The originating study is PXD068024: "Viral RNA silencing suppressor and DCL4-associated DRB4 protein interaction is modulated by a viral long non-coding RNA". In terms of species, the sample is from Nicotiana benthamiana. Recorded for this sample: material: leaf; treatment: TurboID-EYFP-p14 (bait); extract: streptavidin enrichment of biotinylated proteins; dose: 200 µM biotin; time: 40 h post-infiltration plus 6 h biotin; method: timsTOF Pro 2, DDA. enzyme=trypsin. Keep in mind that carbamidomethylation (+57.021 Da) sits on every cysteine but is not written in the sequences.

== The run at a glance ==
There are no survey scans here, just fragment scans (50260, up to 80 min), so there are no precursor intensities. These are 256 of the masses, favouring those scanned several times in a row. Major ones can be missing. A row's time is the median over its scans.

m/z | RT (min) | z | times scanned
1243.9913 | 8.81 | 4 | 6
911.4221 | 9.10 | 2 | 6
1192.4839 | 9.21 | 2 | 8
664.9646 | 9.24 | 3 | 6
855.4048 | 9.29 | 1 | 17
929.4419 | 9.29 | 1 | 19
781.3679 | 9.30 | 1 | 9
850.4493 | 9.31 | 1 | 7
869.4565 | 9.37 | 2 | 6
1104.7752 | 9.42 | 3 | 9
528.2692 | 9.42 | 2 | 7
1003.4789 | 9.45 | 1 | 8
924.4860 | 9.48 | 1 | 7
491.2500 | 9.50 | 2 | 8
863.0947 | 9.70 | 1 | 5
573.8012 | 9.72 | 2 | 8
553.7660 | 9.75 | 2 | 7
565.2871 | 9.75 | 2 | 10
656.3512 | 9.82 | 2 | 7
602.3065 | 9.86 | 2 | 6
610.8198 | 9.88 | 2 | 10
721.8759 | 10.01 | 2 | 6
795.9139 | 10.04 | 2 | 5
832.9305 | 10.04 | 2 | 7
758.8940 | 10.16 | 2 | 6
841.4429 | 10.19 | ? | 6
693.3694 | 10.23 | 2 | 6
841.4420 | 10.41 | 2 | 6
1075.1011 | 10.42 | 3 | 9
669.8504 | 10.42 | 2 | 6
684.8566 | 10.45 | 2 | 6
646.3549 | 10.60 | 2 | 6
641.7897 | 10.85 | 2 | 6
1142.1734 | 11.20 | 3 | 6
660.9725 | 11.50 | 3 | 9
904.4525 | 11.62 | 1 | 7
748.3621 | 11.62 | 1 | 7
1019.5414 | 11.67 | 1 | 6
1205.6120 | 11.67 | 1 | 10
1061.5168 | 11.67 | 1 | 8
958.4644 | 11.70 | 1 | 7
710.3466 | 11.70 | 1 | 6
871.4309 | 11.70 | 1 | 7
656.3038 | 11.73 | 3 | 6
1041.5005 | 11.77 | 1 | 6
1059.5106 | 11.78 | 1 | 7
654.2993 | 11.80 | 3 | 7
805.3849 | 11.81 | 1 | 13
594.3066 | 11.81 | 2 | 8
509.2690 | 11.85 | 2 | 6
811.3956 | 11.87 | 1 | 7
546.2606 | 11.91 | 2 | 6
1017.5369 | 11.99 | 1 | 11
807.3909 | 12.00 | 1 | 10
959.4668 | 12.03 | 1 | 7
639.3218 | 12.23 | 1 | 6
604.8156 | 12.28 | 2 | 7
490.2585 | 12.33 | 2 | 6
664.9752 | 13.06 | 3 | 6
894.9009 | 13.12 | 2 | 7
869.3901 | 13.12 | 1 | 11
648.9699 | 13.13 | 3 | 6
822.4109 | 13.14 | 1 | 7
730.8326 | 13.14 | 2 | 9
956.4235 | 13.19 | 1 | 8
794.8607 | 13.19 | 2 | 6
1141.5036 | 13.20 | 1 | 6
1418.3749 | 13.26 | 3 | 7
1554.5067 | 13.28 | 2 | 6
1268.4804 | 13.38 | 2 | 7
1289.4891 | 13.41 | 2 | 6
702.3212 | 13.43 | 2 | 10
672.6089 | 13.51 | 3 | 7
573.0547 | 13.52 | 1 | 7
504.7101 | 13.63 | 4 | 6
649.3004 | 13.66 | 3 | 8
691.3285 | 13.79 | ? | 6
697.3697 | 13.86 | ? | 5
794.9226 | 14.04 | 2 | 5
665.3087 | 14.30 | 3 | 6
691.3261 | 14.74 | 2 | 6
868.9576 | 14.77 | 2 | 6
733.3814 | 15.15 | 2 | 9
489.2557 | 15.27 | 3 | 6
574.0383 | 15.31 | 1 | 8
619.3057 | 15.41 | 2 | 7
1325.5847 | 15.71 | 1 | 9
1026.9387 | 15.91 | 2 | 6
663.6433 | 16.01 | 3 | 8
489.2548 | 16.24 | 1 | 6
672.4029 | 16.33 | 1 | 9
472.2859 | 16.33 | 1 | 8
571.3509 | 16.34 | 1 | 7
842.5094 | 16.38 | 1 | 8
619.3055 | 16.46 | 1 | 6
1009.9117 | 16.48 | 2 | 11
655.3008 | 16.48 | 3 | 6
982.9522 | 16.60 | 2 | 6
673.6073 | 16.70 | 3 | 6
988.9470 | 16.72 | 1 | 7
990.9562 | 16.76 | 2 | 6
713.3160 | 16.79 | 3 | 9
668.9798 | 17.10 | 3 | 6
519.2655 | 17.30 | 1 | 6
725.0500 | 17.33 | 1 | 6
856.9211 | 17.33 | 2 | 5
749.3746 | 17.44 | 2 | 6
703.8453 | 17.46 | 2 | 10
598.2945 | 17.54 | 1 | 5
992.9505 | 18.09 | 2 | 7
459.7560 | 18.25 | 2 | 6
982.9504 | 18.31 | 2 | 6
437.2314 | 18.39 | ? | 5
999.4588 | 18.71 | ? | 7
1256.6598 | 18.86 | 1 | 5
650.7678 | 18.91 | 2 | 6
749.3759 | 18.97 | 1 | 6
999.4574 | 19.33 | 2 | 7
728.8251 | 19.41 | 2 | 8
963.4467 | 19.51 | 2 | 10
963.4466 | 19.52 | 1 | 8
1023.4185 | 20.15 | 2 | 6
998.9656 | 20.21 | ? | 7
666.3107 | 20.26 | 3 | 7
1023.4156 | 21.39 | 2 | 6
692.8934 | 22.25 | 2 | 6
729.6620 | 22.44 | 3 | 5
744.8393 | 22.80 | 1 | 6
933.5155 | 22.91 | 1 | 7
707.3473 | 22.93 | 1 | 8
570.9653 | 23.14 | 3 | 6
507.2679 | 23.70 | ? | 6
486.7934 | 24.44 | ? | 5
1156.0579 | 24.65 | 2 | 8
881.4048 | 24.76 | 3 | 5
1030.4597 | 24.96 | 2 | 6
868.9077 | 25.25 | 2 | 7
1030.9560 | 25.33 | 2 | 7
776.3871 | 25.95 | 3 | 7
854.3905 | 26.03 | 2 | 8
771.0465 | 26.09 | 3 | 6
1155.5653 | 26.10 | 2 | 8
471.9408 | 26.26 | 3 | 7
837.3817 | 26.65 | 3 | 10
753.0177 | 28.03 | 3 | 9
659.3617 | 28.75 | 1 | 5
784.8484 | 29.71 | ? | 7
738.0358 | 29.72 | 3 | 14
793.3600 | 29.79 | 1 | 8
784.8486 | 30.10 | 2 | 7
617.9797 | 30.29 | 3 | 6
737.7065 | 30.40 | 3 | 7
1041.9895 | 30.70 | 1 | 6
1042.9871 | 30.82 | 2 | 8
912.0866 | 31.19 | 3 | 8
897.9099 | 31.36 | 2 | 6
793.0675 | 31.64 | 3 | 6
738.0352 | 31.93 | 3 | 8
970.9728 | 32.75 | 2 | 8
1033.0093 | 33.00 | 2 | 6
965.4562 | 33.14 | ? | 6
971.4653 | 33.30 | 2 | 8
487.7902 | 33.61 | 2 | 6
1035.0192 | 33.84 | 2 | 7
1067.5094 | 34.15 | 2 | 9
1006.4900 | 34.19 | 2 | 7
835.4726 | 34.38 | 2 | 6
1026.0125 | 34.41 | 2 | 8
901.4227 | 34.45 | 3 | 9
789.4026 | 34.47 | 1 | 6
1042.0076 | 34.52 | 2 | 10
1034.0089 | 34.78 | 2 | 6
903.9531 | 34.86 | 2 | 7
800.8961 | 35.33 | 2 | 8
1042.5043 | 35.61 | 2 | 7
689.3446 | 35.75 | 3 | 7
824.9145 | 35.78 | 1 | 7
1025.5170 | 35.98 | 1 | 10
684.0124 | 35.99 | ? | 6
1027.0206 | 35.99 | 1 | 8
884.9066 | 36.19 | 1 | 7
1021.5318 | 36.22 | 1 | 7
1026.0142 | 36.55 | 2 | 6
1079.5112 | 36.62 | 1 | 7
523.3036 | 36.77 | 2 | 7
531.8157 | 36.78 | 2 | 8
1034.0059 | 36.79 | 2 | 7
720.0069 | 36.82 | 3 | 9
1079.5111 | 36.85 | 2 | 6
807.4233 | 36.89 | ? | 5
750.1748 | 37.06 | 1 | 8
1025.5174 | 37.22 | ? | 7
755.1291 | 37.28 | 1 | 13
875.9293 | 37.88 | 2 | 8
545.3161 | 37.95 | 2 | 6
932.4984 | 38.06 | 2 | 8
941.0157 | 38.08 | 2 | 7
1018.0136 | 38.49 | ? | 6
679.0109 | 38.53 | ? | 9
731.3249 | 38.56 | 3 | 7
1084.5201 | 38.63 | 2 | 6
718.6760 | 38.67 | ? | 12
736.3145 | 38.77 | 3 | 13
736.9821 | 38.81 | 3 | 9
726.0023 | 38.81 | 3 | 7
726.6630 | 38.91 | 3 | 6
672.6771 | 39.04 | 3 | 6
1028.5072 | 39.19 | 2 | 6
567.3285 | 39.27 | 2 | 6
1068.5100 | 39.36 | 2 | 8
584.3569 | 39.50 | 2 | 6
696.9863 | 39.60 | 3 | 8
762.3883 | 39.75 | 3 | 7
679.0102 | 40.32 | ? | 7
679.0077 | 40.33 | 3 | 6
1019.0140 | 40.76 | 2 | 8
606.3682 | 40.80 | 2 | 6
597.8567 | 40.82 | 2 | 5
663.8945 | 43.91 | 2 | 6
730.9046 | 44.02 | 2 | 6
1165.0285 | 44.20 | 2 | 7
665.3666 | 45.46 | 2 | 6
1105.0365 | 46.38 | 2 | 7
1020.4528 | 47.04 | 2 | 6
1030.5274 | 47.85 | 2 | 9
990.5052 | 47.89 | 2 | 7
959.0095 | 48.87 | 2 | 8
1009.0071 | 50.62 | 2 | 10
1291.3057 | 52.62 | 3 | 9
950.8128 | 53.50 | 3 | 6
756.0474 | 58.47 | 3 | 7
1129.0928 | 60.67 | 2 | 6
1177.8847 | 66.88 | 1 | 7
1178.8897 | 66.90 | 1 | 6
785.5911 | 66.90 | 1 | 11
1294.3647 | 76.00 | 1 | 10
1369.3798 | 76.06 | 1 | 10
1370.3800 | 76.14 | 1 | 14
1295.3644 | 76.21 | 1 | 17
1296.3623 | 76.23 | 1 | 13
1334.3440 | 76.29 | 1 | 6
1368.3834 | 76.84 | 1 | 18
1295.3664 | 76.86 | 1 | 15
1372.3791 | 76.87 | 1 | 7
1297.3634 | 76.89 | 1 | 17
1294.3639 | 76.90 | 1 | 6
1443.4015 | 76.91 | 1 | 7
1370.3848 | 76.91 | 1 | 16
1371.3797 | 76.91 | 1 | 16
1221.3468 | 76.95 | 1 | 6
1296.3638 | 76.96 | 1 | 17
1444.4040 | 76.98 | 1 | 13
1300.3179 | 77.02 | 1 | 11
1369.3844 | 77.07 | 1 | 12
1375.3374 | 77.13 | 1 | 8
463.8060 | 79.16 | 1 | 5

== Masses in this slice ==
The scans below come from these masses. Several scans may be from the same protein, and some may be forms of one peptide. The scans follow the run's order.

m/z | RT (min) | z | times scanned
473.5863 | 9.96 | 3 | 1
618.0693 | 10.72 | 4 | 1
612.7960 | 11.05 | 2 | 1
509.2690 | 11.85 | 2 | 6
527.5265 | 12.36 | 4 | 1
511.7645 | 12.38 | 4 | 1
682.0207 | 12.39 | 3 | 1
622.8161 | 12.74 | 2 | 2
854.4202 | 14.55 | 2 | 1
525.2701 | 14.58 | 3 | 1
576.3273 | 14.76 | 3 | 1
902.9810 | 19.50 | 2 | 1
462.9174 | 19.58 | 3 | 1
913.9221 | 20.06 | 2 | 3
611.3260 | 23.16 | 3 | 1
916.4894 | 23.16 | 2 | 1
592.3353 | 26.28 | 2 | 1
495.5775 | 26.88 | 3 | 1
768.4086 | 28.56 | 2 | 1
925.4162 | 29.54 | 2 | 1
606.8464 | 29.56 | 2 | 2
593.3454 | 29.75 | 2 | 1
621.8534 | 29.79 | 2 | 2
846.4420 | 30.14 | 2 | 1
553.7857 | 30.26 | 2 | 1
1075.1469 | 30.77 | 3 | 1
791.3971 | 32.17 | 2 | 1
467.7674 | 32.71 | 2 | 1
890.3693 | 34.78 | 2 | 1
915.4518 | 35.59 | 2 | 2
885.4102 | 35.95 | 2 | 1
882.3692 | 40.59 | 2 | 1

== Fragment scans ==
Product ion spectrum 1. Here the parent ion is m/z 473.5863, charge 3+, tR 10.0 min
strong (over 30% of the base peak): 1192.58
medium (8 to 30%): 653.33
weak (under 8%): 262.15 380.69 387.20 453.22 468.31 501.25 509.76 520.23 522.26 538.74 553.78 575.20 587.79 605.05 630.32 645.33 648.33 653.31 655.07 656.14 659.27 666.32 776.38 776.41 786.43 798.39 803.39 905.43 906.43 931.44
Assignment: IISSIEQKEESR
Match probability: 0.85
Other contenders: ILSSIEQKEESR, 0.15
Protein: 14-3-3-like protein C (P93343, Nicotiana tabacum)
Peak annotations (best match):
y2	262.15
y7++	453.22
y8-NH3++	501.25
y8++	509.76
y4	520.23
y10-H2O++	587.79
y5-H2O	630.32
y5	648.33
y11++	653.33
y6	776.38
y7	905.43
y7 isotope	906.43
y10	1192.58

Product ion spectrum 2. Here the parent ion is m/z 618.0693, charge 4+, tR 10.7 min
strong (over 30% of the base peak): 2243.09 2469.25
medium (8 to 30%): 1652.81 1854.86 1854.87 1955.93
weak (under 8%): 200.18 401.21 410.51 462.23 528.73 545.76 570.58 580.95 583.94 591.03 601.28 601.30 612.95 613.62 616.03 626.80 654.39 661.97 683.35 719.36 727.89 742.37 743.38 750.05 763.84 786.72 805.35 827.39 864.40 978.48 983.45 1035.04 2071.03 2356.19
Compared with scan 1, the neutral mass is about 1050.51 Da heavier. Moved by the same mass, divided by the ion's charge: that scan's y7 to 1955.93 (y17 here), y7++ to 978.48 (y17++ here), y8++ to 1035.04 (y18++ here), y10 to 2243.09 (y20 here).
Assignment: IISSIEQKEESRGNEDHVASIK
Match probability: 0.75
Other contenders: something unlisted, 0.25
Protein: a variant or close relative of 14-3-3-like protein C (P93343, Nicotiana tabacum), if the peptide is right
Peak annotations:
y6	654.39
y19+++	719.36
y17++	978.48
y18++	1035.04
y17	1955.93
y20	2243.09
y21	2356.19

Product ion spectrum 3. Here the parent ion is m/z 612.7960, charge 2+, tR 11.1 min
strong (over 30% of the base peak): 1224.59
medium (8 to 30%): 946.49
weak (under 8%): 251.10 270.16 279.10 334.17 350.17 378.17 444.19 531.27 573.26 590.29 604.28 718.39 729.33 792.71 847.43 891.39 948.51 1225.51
Assignment: YDVEKQEWK
Match probability: 0.99
Protein: Kelch domain-containing protein 4 (LOC104225714, A0A1U7WB50, Nicotiana sylvestris)
Peak annotations:
a2	251.10
b2	279.10
a3	350.17
b3	378.17
internal QEW	444.19
y8++	531.27
y4-NH3	573.26
y4	590.29
precursor-NH3++	604.28
y5	718.39
y6	847.43
y7	946.49
precursor	1224.59

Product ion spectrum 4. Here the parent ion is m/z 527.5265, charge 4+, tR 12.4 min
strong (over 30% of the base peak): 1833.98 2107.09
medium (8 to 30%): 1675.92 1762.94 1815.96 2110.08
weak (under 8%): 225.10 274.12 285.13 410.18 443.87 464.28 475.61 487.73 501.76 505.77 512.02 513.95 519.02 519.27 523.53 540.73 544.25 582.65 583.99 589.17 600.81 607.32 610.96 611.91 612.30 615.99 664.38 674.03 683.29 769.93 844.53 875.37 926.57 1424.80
Assignment: SWASHNPGTDKPKDNVLLK
Match probability: 0.90
Protein: Acetyl-CoA carboxylase 1-like (LOC104211137, A0A1U7V9F9, Nicotiana sylvestris)
Peak annotations:
internal SH	225.10
b2	274.12
b5++	285.13
b8-H2O++	410.18
y13+++	475.61
y18++++	505.77
y12++	664.38
y18+++	674.03
b6	683.29
y14++	769.93
y8	926.57
y13	1424.80
y15	1675.92
y16	1762.94
y17-H2O	1815.96
y17	1833.98
precursor	2107.09

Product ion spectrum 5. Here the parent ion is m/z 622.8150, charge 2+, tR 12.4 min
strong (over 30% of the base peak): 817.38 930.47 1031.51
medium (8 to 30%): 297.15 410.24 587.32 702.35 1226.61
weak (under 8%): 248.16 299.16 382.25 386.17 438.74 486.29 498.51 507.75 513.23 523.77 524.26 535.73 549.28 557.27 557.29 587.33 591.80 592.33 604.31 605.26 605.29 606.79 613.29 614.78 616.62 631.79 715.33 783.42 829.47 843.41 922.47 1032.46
Assignment: NVTIDDGNVAAR
Match probability: 0.99
Protein: Kelch domain-containing protein 4 (LOC104225714, A0A1U7WB50, Nicotiana sylvestris)
Peak annotations:
b3-H2O	297.15
b4-H2O	410.24
y10-NH3++	507.75
y6	587.33
y7	702.35
b7	715.33
y8	817.38
y9	930.47
y10	1031.51

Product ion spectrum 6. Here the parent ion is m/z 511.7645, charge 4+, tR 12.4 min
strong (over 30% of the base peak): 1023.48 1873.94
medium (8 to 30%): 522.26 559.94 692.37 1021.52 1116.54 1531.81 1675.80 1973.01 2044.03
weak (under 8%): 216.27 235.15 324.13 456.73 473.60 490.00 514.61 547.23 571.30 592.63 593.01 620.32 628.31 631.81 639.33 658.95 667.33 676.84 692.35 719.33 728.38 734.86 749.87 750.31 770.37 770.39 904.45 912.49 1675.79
Assignment: AVVVHADPDDLGKGGHELSK
Match probability: 0.90
Protein: Superoxide dismutase [Cu-Zn] (LOC104239340, A0A1U7XJM1, Nicotiana sylvestris)
Peak annotations:
y12++	628.31
y13++	676.84
b7	692.37
b9	904.45
y9	912.49
y16	1675.80
y18	1873.94
y19	1973.01
precursor	2044.03

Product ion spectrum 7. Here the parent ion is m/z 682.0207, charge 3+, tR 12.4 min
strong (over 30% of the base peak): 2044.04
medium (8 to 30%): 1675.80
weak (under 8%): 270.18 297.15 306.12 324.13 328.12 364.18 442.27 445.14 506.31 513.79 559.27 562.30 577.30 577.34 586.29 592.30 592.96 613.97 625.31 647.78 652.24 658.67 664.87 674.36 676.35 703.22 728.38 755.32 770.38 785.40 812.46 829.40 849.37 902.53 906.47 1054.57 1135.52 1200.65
Assignment: AVVVHADPDDLGKGGHELSK
Match probability: 0.60
Other contenders: something unlisted, 0.40
Protein: Superoxide dismutase [Cu-Zn] (LOC104239340, A0A1U7XJM1, Nicotiana sylvestris), if the peptide is right
Peak annotations:
b3	270.18
b5	506.31
y11-NH3++	562.30
b6	577.34
b12-H2O++	586.29
y17+++	592.30
b7-H2O	674.36
precursor-NH3+++	676.35
y16-H2O++	829.40
y16	1675.80
precursor	2044.04

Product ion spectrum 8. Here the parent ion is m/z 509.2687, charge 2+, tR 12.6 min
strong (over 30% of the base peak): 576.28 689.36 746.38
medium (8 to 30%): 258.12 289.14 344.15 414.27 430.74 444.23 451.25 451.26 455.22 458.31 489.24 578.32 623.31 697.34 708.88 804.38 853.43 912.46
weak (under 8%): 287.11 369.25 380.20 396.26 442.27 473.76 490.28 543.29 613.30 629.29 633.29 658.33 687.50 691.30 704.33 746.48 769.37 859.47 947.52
Assignment: ASLGLSDAQR
Match probability: 0.99
Protein: Kelch domain-containing protein 4 (LOC104225714, A0A1U7WB50, Nicotiana sylvestris)
Peak annotations:
b5	442.27
y9++	473.76
y4	489.24
y5	576.28
y6	689.36
b8-H2O	697.34
y7	746.38
y8	859.47

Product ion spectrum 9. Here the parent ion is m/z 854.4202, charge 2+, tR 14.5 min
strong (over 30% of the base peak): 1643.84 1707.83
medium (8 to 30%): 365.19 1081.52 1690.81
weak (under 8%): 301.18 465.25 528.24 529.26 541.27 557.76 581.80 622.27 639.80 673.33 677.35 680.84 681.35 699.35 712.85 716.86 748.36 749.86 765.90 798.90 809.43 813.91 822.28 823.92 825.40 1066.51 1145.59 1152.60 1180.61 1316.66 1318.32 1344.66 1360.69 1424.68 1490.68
Assignment: [+42.0106]-AVAPTAREENVYM[+15.9949]AK
Match probability: 0.90
Protein: 14-3-3-like protein C (P93343, Nicotiana tabacum)
Peak annotations:
y3	365.19
y4	528.24
b10++	541.27
b11-H2O++	581.80
y6-CH4SO	677.35
y12++	712.85
y13++	748.36
b10	1081.52
a11	1152.60
b11	1180.61
y12	1424.68
b13	1490.68
precursor	1707.83

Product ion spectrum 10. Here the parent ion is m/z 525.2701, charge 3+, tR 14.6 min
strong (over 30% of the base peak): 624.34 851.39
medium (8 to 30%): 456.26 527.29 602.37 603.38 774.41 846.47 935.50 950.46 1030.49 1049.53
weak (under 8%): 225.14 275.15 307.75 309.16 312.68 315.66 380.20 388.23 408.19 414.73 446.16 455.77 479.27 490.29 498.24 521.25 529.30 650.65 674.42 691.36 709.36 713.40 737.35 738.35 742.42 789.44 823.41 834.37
Assignment: EIHVEENVPAPSPR
Match probability: 0.99
Protein: Kelch domain-containing protein 4 (LOC104225714, A0A1U7WB50, Nicotiana sylvestris)
Peak annotations:
y6++	312.68
b3	380.20
y4	456.26
b4	479.27
y5	527.29
y6	624.34
a6	709.36
b6	737.35
b7-NH3	834.37
b7	851.39
b8	950.46
b9-NH3	1030.49

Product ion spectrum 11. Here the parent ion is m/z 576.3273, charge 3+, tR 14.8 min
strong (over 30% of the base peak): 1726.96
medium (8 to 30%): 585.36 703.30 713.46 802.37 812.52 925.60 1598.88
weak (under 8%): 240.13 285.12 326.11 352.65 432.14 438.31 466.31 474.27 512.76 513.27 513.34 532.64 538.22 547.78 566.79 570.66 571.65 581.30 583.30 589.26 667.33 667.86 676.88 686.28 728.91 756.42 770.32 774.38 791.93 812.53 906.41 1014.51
Assignment: KSGSGGDNVIVKPLVEK
Match probability: 0.99
Protein: Acetyl-CoA carboxylase 1-like (LOC104211137, A0A1U7V9F9, Nicotiana sylvestris)
Peak annotations:
precursor-NH3+++	570.66
y5	585.36
b7	589.26
b14-H2O++	667.86
b14++	676.88
b8-NH3	686.28
b8	703.30
y6	713.46
y15++	756.42
a9	774.38
b9	802.37
y7	812.52
y8	925.60
b11	1014.51
y16	1598.88
precursor	1726.96

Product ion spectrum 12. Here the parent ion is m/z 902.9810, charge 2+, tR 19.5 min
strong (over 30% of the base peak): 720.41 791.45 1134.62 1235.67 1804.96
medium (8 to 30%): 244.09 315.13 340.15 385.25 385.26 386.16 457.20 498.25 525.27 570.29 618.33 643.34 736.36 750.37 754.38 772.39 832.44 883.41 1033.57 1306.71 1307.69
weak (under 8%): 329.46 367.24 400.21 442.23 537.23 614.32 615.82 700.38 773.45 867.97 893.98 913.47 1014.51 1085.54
Assignment: AAQDIATTELAPTHPIR
Match probability: 0.90
Protein: 14-3-3-like protein C (P93343, Nicotiana tabacum)
Peak annotations:
internal QD	244.09
internal AQD	315.13
y3	385.26
b6	570.29
y11++	618.33
y6	720.41
b15-H2O++	750.37
b8-H2O	754.38
b8	772.39
y7-H2O	773.45
y7	791.45
b9-H2O	883.41
precursor-H2O++	893.98
b10	1014.51
y9	1033.57
b11	1085.54
y10	1134.62
y11	1235.67
y12	1306.71
precursor	1804.96

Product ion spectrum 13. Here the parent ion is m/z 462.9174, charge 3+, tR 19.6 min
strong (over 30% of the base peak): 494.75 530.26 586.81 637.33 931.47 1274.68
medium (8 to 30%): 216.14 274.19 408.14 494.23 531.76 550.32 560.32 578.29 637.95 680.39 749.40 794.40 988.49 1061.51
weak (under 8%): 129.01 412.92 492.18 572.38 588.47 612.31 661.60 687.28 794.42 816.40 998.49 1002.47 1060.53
Assignment: ITLAGHDEYIVR
Match probability: 0.99
Protein: Ketol-acid reductoisomerase (LOC104242379, A0A1U7XXS5, Nicotiana sylvestris)
Peak annotations:
y2	274.19
y8++	494.75
y9++	530.26
y4	550.32
y10-NH3++	578.29
y10++	586.81
y11++	637.33
y6	794.40
y7	931.47
y8	988.49

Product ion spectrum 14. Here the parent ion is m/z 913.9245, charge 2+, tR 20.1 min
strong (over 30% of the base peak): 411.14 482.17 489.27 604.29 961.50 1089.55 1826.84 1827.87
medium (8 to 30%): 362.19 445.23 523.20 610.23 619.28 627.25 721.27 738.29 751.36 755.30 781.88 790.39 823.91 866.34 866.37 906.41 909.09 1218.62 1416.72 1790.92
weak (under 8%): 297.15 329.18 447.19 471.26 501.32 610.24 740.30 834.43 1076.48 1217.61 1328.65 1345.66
Assignment: SCYAQQQPIFDPSASK
Match probability: 0.99
Protein: Protein ASPARTIC PROTEASE IN GUARD CELL 2-like (LOC104232155, A0A1U7X9I0, Nicotiana sylvestris)
Peak annotations:
b3	411.14
y5-H2O	471.26
b4	482.17
y5	489.27
internal CYAQ	523.20
y6	604.29
b5	610.23
b6-NH3	721.27
b6	738.29
y7	751.36
y14-NH3++	781.88
y14++	790.39
b7	866.34
y9	961.50
b9	1076.48
y10	1089.55
y11	1217.61
y12-NH3	1328.65
y12	1345.66
y13	1416.72
precursor	1826.84

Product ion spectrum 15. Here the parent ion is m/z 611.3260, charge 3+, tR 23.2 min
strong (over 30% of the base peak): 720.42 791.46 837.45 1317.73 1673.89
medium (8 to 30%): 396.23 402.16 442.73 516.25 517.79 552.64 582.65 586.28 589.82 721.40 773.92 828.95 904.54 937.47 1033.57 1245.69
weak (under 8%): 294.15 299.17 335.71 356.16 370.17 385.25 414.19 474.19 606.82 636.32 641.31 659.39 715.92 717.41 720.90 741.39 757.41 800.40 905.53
Assignment: SAQDIANVELAPTHPIR
Match probability: 0.99
Protein: a variant or close relative of 14-3-3-like protein C (P93343, Nicotiana tabacum)
Peak annotations:
y3	385.25
y7++	396.23
b4	402.16
b6	586.28
y13++	715.92
y6	720.42
y7	791.46
y15-NH3++	828.95
y15++	837.45
y8	904.54
y9	1033.57
y12	1317.73
y15	1673.89

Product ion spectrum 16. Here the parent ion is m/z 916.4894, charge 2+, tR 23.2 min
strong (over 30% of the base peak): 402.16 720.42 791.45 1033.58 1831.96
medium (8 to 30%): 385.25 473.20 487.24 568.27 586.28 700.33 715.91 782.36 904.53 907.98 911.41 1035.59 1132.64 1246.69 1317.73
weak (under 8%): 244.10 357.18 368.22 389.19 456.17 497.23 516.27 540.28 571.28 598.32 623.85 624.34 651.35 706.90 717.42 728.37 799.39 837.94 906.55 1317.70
The same neutral mass as scan 15, at another charge and at about the same time. Recurring here: that scan's b6, y3, y6, y7, y8, y9, y12 and y13++.
Assignment: SAQDIANVELAPTHPIR
Match probability: 0.99
Protein: a variant or close relative of 14-3-3-like protein C (P93343, Nicotiana tabacum)
Peak annotations:
internal QDI	357.18
y3	385.25
b4	402.16
b5-H2O	497.23
b6-H2O	568.27
b6	586.28
y11++	623.85
y11++ isotope	624.34
b7	700.33
y13-H2O++	706.90
y13++	715.91
y6	720.42
b8-NH3	782.36
y7	791.45
b8	799.39
y8	904.53
precursor-NH3++	907.98
b9-NH3	911.41
y9	1033.58
y10	1132.64
y11	1246.69
y12	1317.73
precursor	1831.96

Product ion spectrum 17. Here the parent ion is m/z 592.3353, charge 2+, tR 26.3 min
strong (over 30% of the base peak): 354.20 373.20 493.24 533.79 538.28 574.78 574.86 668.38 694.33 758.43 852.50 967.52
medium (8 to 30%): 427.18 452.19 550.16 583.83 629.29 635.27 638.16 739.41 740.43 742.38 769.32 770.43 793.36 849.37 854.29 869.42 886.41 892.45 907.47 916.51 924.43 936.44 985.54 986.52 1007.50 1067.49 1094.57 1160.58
Assignment: not identified

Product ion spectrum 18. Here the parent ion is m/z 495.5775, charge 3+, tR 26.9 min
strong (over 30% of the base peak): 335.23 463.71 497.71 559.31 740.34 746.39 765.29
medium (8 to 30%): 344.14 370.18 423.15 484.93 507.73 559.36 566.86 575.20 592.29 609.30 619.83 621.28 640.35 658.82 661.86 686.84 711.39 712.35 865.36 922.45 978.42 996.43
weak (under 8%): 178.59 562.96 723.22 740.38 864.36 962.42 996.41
Assignment: GIVHSDMWSLDPK
Match probability: 0.50
Other contenders: something unlisted, 0.50
Protein: Kelch domain-containing protein 4 (LOC104225714, A0A1U7WB50, Nicotiana sylvestris), if the peptide is right
Peak annotations:
b8++	463.71
y5	559.31
b6	609.30
b11++	621.28
b7	740.34

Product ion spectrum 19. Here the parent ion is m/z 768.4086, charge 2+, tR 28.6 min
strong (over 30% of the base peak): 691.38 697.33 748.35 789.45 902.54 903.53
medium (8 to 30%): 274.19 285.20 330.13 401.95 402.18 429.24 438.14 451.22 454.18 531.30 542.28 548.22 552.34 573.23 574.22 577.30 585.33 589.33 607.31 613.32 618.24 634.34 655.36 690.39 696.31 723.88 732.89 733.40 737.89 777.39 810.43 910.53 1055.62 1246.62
Assignment: APTLTEILAHDQAR
Match probability: 0.90
Protein: Protein ASPARTIC PROTEASE IN GUARD CELL 2-like (LOC104232155, A0A1U7X9I0, Nicotiana sylvestris)
Peak annotations:
y10++	577.30
a6	585.33
b6	613.32
y6	697.33
y13-H2O++	723.88
y13++	732.89
y7	810.43
b9	910.53

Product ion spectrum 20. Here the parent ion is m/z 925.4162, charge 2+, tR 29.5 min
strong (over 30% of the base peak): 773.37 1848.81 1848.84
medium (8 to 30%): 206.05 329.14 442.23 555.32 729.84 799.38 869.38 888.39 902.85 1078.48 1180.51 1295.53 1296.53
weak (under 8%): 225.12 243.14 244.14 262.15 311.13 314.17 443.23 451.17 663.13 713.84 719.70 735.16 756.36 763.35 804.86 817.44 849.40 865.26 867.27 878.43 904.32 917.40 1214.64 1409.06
Assignment: LEAQIDEYDPWNNSR
Match probability: 0.99
Protein: Binding partner of ACD11 1 isoform X1 (LOC107759357, A0AC58SZU2, Nicotiana tabacum)
Peak annotations:
b2-H2O	225.12
b2	243.14
y2-H2O	244.14
y2	262.15
b3	314.17
b4	442.23
b5	555.32
y6-NH3	756.36
y6	773.37
b7	799.38
y7	888.39
y9	1180.51
y10	1295.53
y10 isotope	1296.53

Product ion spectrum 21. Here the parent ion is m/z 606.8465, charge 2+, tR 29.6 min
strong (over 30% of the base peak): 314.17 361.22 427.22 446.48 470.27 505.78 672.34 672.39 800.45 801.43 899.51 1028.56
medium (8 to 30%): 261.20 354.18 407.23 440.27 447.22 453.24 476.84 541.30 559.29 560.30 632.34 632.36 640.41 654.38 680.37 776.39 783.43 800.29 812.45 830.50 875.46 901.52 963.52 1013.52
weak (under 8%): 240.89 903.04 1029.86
Assignment: ALEVQILDPSK
Match probability: 0.99
Protein: a variant or close relative of Synaptotagmin-1-like (LOC104249657, A0A1U7Z0J1, Nicotiana sylvestris)
Peak annotations:
b3	314.17
y9-H2O++	505.78
b5	541.30
b6	654.38
y6	672.39
y7-NH3	783.43
y7	800.45
y8	899.51
y9	1028.56

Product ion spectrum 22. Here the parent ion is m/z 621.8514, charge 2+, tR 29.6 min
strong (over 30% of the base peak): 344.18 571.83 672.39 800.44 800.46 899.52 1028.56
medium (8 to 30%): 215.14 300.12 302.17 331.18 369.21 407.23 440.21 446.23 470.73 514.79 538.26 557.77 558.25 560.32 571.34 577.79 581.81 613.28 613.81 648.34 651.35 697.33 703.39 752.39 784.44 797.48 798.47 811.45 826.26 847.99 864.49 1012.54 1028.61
Assignment: TLEVQILDPSK
Match probability: 0.99
Protein: Synaptotagmin-1-like (LOC104249657, A0A1U7Z0J1, Nicotiana sylvestris)
Peak annotations:
b2	215.14
b3	344.18
y4	446.23
y9++	514.79
y10++	571.34
y6	672.39
b7	797.48
y7	800.46
y8	899.52
y9	1028.56

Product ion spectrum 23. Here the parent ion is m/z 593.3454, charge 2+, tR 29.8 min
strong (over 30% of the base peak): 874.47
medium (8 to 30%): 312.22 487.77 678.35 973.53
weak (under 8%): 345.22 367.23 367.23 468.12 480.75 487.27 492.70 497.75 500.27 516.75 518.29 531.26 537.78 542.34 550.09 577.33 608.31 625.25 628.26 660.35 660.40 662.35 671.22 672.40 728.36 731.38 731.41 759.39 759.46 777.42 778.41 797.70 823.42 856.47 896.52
Assignment: VIVPVAPSEFK
Match probability: 0.90
Protein: DNA-directed RNA polymerase III subunit RPC9 (LOC104245999, A0A1U7YDJ7, Nicotiana sylvestris)
Peak annotations:
b3	312.22
internal VPVA	367.23
y9++	487.27
y6	678.35
y7-H2O	759.39
y7	777.42
y8-H2O	856.47
y8	874.47
y9	973.53

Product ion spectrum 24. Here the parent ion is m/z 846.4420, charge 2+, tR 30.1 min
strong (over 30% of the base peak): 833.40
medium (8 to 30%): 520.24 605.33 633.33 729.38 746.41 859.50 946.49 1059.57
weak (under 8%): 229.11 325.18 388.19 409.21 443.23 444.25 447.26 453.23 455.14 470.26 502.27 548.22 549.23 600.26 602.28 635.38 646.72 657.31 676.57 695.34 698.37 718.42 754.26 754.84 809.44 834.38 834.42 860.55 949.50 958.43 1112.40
Assignment: ILDQYLIPSASAGESK
Match probability: 0.90
Protein: a variant or close relative of 14-3-3-like protein C (P93343, Nicotiana tabacum)
Peak annotations:
b4	470.26
internal LDQY	520.24
a5	605.33
b5	633.33
a6	718.42
b6-NH3	729.38
b6	746.41
y9	833.40
b7	859.50
y10	946.49
y11	1059.57

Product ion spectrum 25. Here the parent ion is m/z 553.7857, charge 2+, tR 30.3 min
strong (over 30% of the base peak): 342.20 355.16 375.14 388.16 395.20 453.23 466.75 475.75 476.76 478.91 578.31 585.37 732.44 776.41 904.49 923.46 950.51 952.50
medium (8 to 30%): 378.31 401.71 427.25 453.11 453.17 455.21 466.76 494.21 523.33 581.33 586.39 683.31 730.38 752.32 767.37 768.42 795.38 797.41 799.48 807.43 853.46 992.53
Assignment: AMDGFPVTIR
Match probability: 0.90
Protein: Pyruvate, phosphate dikinase (LOC104229459, A0A1U7X0K9, Nicotiana sylvestris)
Peak annotations:
b4	375.14
y5	585.37
y6	732.44
y8	904.49

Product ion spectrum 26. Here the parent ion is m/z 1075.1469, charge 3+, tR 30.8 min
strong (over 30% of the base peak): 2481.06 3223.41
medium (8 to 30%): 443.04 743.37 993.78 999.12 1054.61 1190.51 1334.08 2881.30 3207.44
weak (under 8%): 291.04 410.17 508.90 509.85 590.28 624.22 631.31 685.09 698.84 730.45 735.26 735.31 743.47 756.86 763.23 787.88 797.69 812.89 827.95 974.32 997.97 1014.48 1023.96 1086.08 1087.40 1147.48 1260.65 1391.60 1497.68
Assignment: DNLTLWTSDMQDDGTDEIKEPSKAEEQQ
Match probability: 0.60
Other contenders: something unlisted, 0.40
Protein: a variant or close relative of 14-3-3-like protein C (P93343, Nicotiana tabacum), if the peptide is right
Peak annotations:
b6	743.37
y13-H2O++	756.86
y18++	1023.96
y21++	1190.51
y23++	1334.08
y26++	1497.68
y22	2481.06
precursor	3223.41

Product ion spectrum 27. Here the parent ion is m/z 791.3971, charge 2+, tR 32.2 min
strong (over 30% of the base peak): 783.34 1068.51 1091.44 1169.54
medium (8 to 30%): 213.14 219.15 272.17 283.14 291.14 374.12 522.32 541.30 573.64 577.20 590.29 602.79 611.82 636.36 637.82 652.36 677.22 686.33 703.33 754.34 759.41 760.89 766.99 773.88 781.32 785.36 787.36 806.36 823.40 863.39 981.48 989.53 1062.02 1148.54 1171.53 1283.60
Assignment: no reliable match

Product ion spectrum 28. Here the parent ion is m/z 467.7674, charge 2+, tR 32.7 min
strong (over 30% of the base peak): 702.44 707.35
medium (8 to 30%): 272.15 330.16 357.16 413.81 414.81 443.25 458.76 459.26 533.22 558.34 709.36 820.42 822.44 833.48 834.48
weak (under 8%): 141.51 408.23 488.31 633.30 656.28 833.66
Assignment: TMTLDLLK
Match probability: 0.80
Other contenders: something unlisted, 0.20
Protein: Synaptotagmin-1-like (LOC104249657, A0A1U7Z0J1, Nicotiana sylvestris), if the peptide is right
Peak annotations:
internal TLD	330.16
precursor-H2O++	458.76
precursor-NH3++	459.26
y4	488.31
y6	702.44
y7	833.48

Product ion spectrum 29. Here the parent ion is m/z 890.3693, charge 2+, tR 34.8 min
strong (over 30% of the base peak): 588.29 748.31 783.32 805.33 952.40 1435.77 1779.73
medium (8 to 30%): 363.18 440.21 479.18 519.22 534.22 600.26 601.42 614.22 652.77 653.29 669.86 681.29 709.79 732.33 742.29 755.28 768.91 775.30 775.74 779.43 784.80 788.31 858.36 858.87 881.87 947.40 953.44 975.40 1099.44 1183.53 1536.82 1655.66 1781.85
Assignment: DVFDGFM[+15.9949]FGCGQNNR
Match probability: 0.99
Protein: Protein ASPARTIC PROTEASE IN GUARD CELL 2-like (LOC104232155, A0A1U7X9I0, Nicotiana sylvestris)
Peak annotations:
b5	534.22
y5	588.29
a6	653.29
b6	681.29
y12++	709.79
y6	748.31
y13++	783.32
y7-NH3	788.31
y7	805.33
precursor-CH4SO++	858.36
precursor-CH4SO++ isotope	858.87
precursor-NH3++	881.87
a8	947.40
y8	952.40
b8	975.40
y9	1099.44
precursor	1779.73

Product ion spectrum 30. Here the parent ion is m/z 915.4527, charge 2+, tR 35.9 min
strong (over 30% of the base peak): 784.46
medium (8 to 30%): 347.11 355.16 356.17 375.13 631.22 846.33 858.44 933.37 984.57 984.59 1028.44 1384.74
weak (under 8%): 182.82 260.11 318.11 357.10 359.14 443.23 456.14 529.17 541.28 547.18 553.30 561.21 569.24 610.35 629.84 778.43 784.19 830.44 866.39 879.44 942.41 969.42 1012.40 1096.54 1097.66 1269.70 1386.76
Assignment: DACVDGDLSIPEAVAAVK
Match probability: 0.90
Protein: Protein fluG (LOC107797053, A0AC58U1Q0, Nicotiana tabacum)
Peak annotations:
internal CV	260.11
b3	347.11
internal CVD	375.13
y8	784.46
b8	846.33
b9	933.37
y10	984.57
b10-H2O	1028.44
y11	1097.66
y13	1269.70
y14	1384.74

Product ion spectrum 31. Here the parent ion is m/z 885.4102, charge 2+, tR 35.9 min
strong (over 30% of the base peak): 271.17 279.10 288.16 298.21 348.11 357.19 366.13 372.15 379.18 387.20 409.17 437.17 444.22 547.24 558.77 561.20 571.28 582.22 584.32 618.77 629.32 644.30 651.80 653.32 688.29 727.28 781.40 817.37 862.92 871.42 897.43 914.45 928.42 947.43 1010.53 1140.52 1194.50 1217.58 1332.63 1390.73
Assignment: no peptide assigned

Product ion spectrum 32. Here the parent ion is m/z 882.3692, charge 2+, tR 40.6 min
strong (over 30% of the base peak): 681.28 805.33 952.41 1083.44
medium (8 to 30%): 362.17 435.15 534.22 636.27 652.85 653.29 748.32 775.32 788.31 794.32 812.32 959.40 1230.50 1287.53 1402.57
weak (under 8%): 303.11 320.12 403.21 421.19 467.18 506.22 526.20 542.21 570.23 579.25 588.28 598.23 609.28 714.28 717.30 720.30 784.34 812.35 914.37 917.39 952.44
Relative to scan 29, the neutral mass is about 16.00 Da lighter. Shared peaks include that scan's b5, b6, y5, y6, y7 and y8. Shifted by that mass, divided by the ion's charge: that scan's b8 to 959.40, y9 to 1083.44, y13++ to 775.32.
Assignment: DVFDGFMFGCGQNNR
Match probability: 0.99
Protein: Protein ASPARTIC PROTEASE IN GUARD CELL 2-like (LOC104232155, A0A1U7X9I0, Nicotiana sylvestris)
Peak annotations:
internal FDG	320.12
b3	362.17
y3	403.21
a5	506.22
b5	534.22
y5	588.28
a6	653.29
b6	681.28
y6	748.32
y13++	775.32
a7	784.34
y7-NH3	788.31
b7-H2O	794.32
y7	805.33
b7	812.32
y8	952.41
b8	959.40
y9	1083.44
y10	1230.50
y11	1287.53
y12	1402.57

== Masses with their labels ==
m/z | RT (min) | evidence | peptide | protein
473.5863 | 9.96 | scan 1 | IISSIEQKEESR | 14-3-3-like protein C (P93343)
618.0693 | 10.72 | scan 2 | IISSIEQKEESRGNEDHVASIK (uncertain) | a variant or close relative of 14-3-3-like protein C (P93343), if the peptide is right
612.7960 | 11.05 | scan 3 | YDVEKQEWK | Kelch domain-containing protein 4 (A0A1U7WB50)
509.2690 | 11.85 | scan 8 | ASLGLSDAQR | Kelch domain-containing protein 4 (A0A1U7WB50)
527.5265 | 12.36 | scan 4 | SWASHNPGTDKPKDNVLLK | Acetyl-CoA carboxylase 1-like (A0A1U7V9F9)
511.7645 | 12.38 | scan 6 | AVVVHADPDDLGKGGHELSK | Superoxide dismutase [Cu-Zn] (A0A1U7XJM1)
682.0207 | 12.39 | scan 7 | AVVVHADPDDLGKGGHELSK (uncertain) | Superoxide dismutase [Cu-Zn] (A0A1U7XJM1), if the peptide is right
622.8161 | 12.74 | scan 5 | NVTIDDGNVAAR | Kelch domain-containing protein 4 (A0A1U7WB50)
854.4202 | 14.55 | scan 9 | [+42.0106]-AVAPTAREENVYM[+15.9949]AK | 14-3-3-like protein C (P93343)
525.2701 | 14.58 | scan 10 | EIHVEENVPAPSPR | Kelch domain-containing protein 4 (A0A1U7WB50)
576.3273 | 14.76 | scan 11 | KSGSGGDNVIVKPLVEK | Acetyl-CoA carboxylase 1-like (A0A1U7V9F9)
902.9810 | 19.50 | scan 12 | AAQDIATTELAPTHPIR | 14-3-3-like protein C (P93343)
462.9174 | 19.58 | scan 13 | ITLAGHDEYIVR | Ketol-acid reductoisomerase (A0A1U7XXS5)
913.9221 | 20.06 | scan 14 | SCYAQQQPIFDPSASK | Protein ASPARTIC PROTEASE IN GUARD CELL 2-like (A0A1U7X9I0)
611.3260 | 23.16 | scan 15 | SAQDIANVELAPTHPIR | a variant or close relative of 14-3-3-like protein C (P93343)
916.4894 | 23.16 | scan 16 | SAQDIANVELAPTHPIR | a variant or close relative of 14-3-3-like protein C (P93343)
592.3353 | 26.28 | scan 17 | unassigned | -
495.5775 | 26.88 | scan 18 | GIVHSDMWSLDPK (uncertain) | Kelch domain-containing protein 4 (A0A1U7WB50), if the peptide is right
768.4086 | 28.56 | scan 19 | APTLTEILAHDQAR | Protein ASPARTIC PROTEASE IN GUARD CELL 2-like (A0A1U7X9I0)
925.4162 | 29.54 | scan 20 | LEAQIDEYDPWNNSR | Binding partner of ACD11 1 isoform X1 (A0AC58SZU2)
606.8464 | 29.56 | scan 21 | ALEVQILDPSK | a variant or close relative of Synaptotagmin-1-like (A0A1U7Z0J1)
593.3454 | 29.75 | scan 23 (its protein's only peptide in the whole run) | VIVPVAPSEFK | DNA-directed RNA polymerase III subunit RPC9 (A0A1U7YDJ7) (rests on one peptide)
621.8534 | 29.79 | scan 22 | TLEVQILDPSK | Synaptotagmin-1-like (A0A1U7Z0J1)
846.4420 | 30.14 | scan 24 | ILDQYLIPSASAGESK | a variant or close relative of 14-3-3-like protein C (P93343)
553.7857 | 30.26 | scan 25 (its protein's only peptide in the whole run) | AMDGFPVTIR | Pyruvate, phosphate dikinase (A0A1U7X0K9) (rests on one peptide)
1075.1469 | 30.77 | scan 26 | DNLTLWTSDMQDDGTDEIKEPSKAEEQQ (uncertain) | a variant or close relative of 14-3-3-like protein C (P93343), if the peptide is right
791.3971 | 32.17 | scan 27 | unassigned | -
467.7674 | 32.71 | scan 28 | TMTLDLLK (uncertain) | Synaptotagmin-1-like (A0A1U7Z0J1), if the peptide is right
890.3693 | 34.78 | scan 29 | DVFDGFM[+15.9949]FGCGQNNR | Protein ASPARTIC PROTEASE IN GUARD CELL 2-like (A0A1U7X9I0)
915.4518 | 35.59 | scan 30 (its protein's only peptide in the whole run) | DACVDGDLSIPEAVAAVK | Protein fluG (A0AC58U1Q0) (rests on one peptide)
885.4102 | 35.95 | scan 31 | unassigned | -
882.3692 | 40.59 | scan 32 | DVFDGFMFGCGQNNR | Protein ASPARTIC PROTEASE IN GUARD CELL 2-like (A0A1U7X9I0)

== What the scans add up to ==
- Scans 1, 9, 12, 15, 16 and 24: 5 peptides of 14-3-3-like protein C (P93343, Nicotiana tabacum) or of its close relatives. Scans 2 and 26 may belong here too.
- Scans 3, 5, 8 and 10: 4 peptides of Kelch domain-containing protein 4 (LOC104225714, A0A1U7WB50, Nicotiana sylvestris). These scans cover residues 56-69, 106-114, 411-422 and 582-591 of its 681 residues. Scan 18 may belong here too.
- Scans 4 and 11: 2 peptides of Acetyl-CoA carboxylase 1-like (LOC104211137, A0A1U7V9F9, Nicotiana sylvestris). These scans cover residues 1122-1138 and 1541-1559 of its 2266 residues.
- Scans 14, 19, 29 and 32: 3 peptides of Protein ASPARTIC PROTEASE IN GUARD CELL 2-like (LOC104232155, A0A1U7X9I0, Nicotiana sylvestris). These scans cover residues 104-117, 201-216 and 273-287 of its 515 residues.
- Scans 21 and 22: 2 peptides of Synaptotagmin-1-like (LOC104249657, A0A1U7Z0J1, Nicotiana sylvestris) or of its close relatives. Scan 28 may belong here too.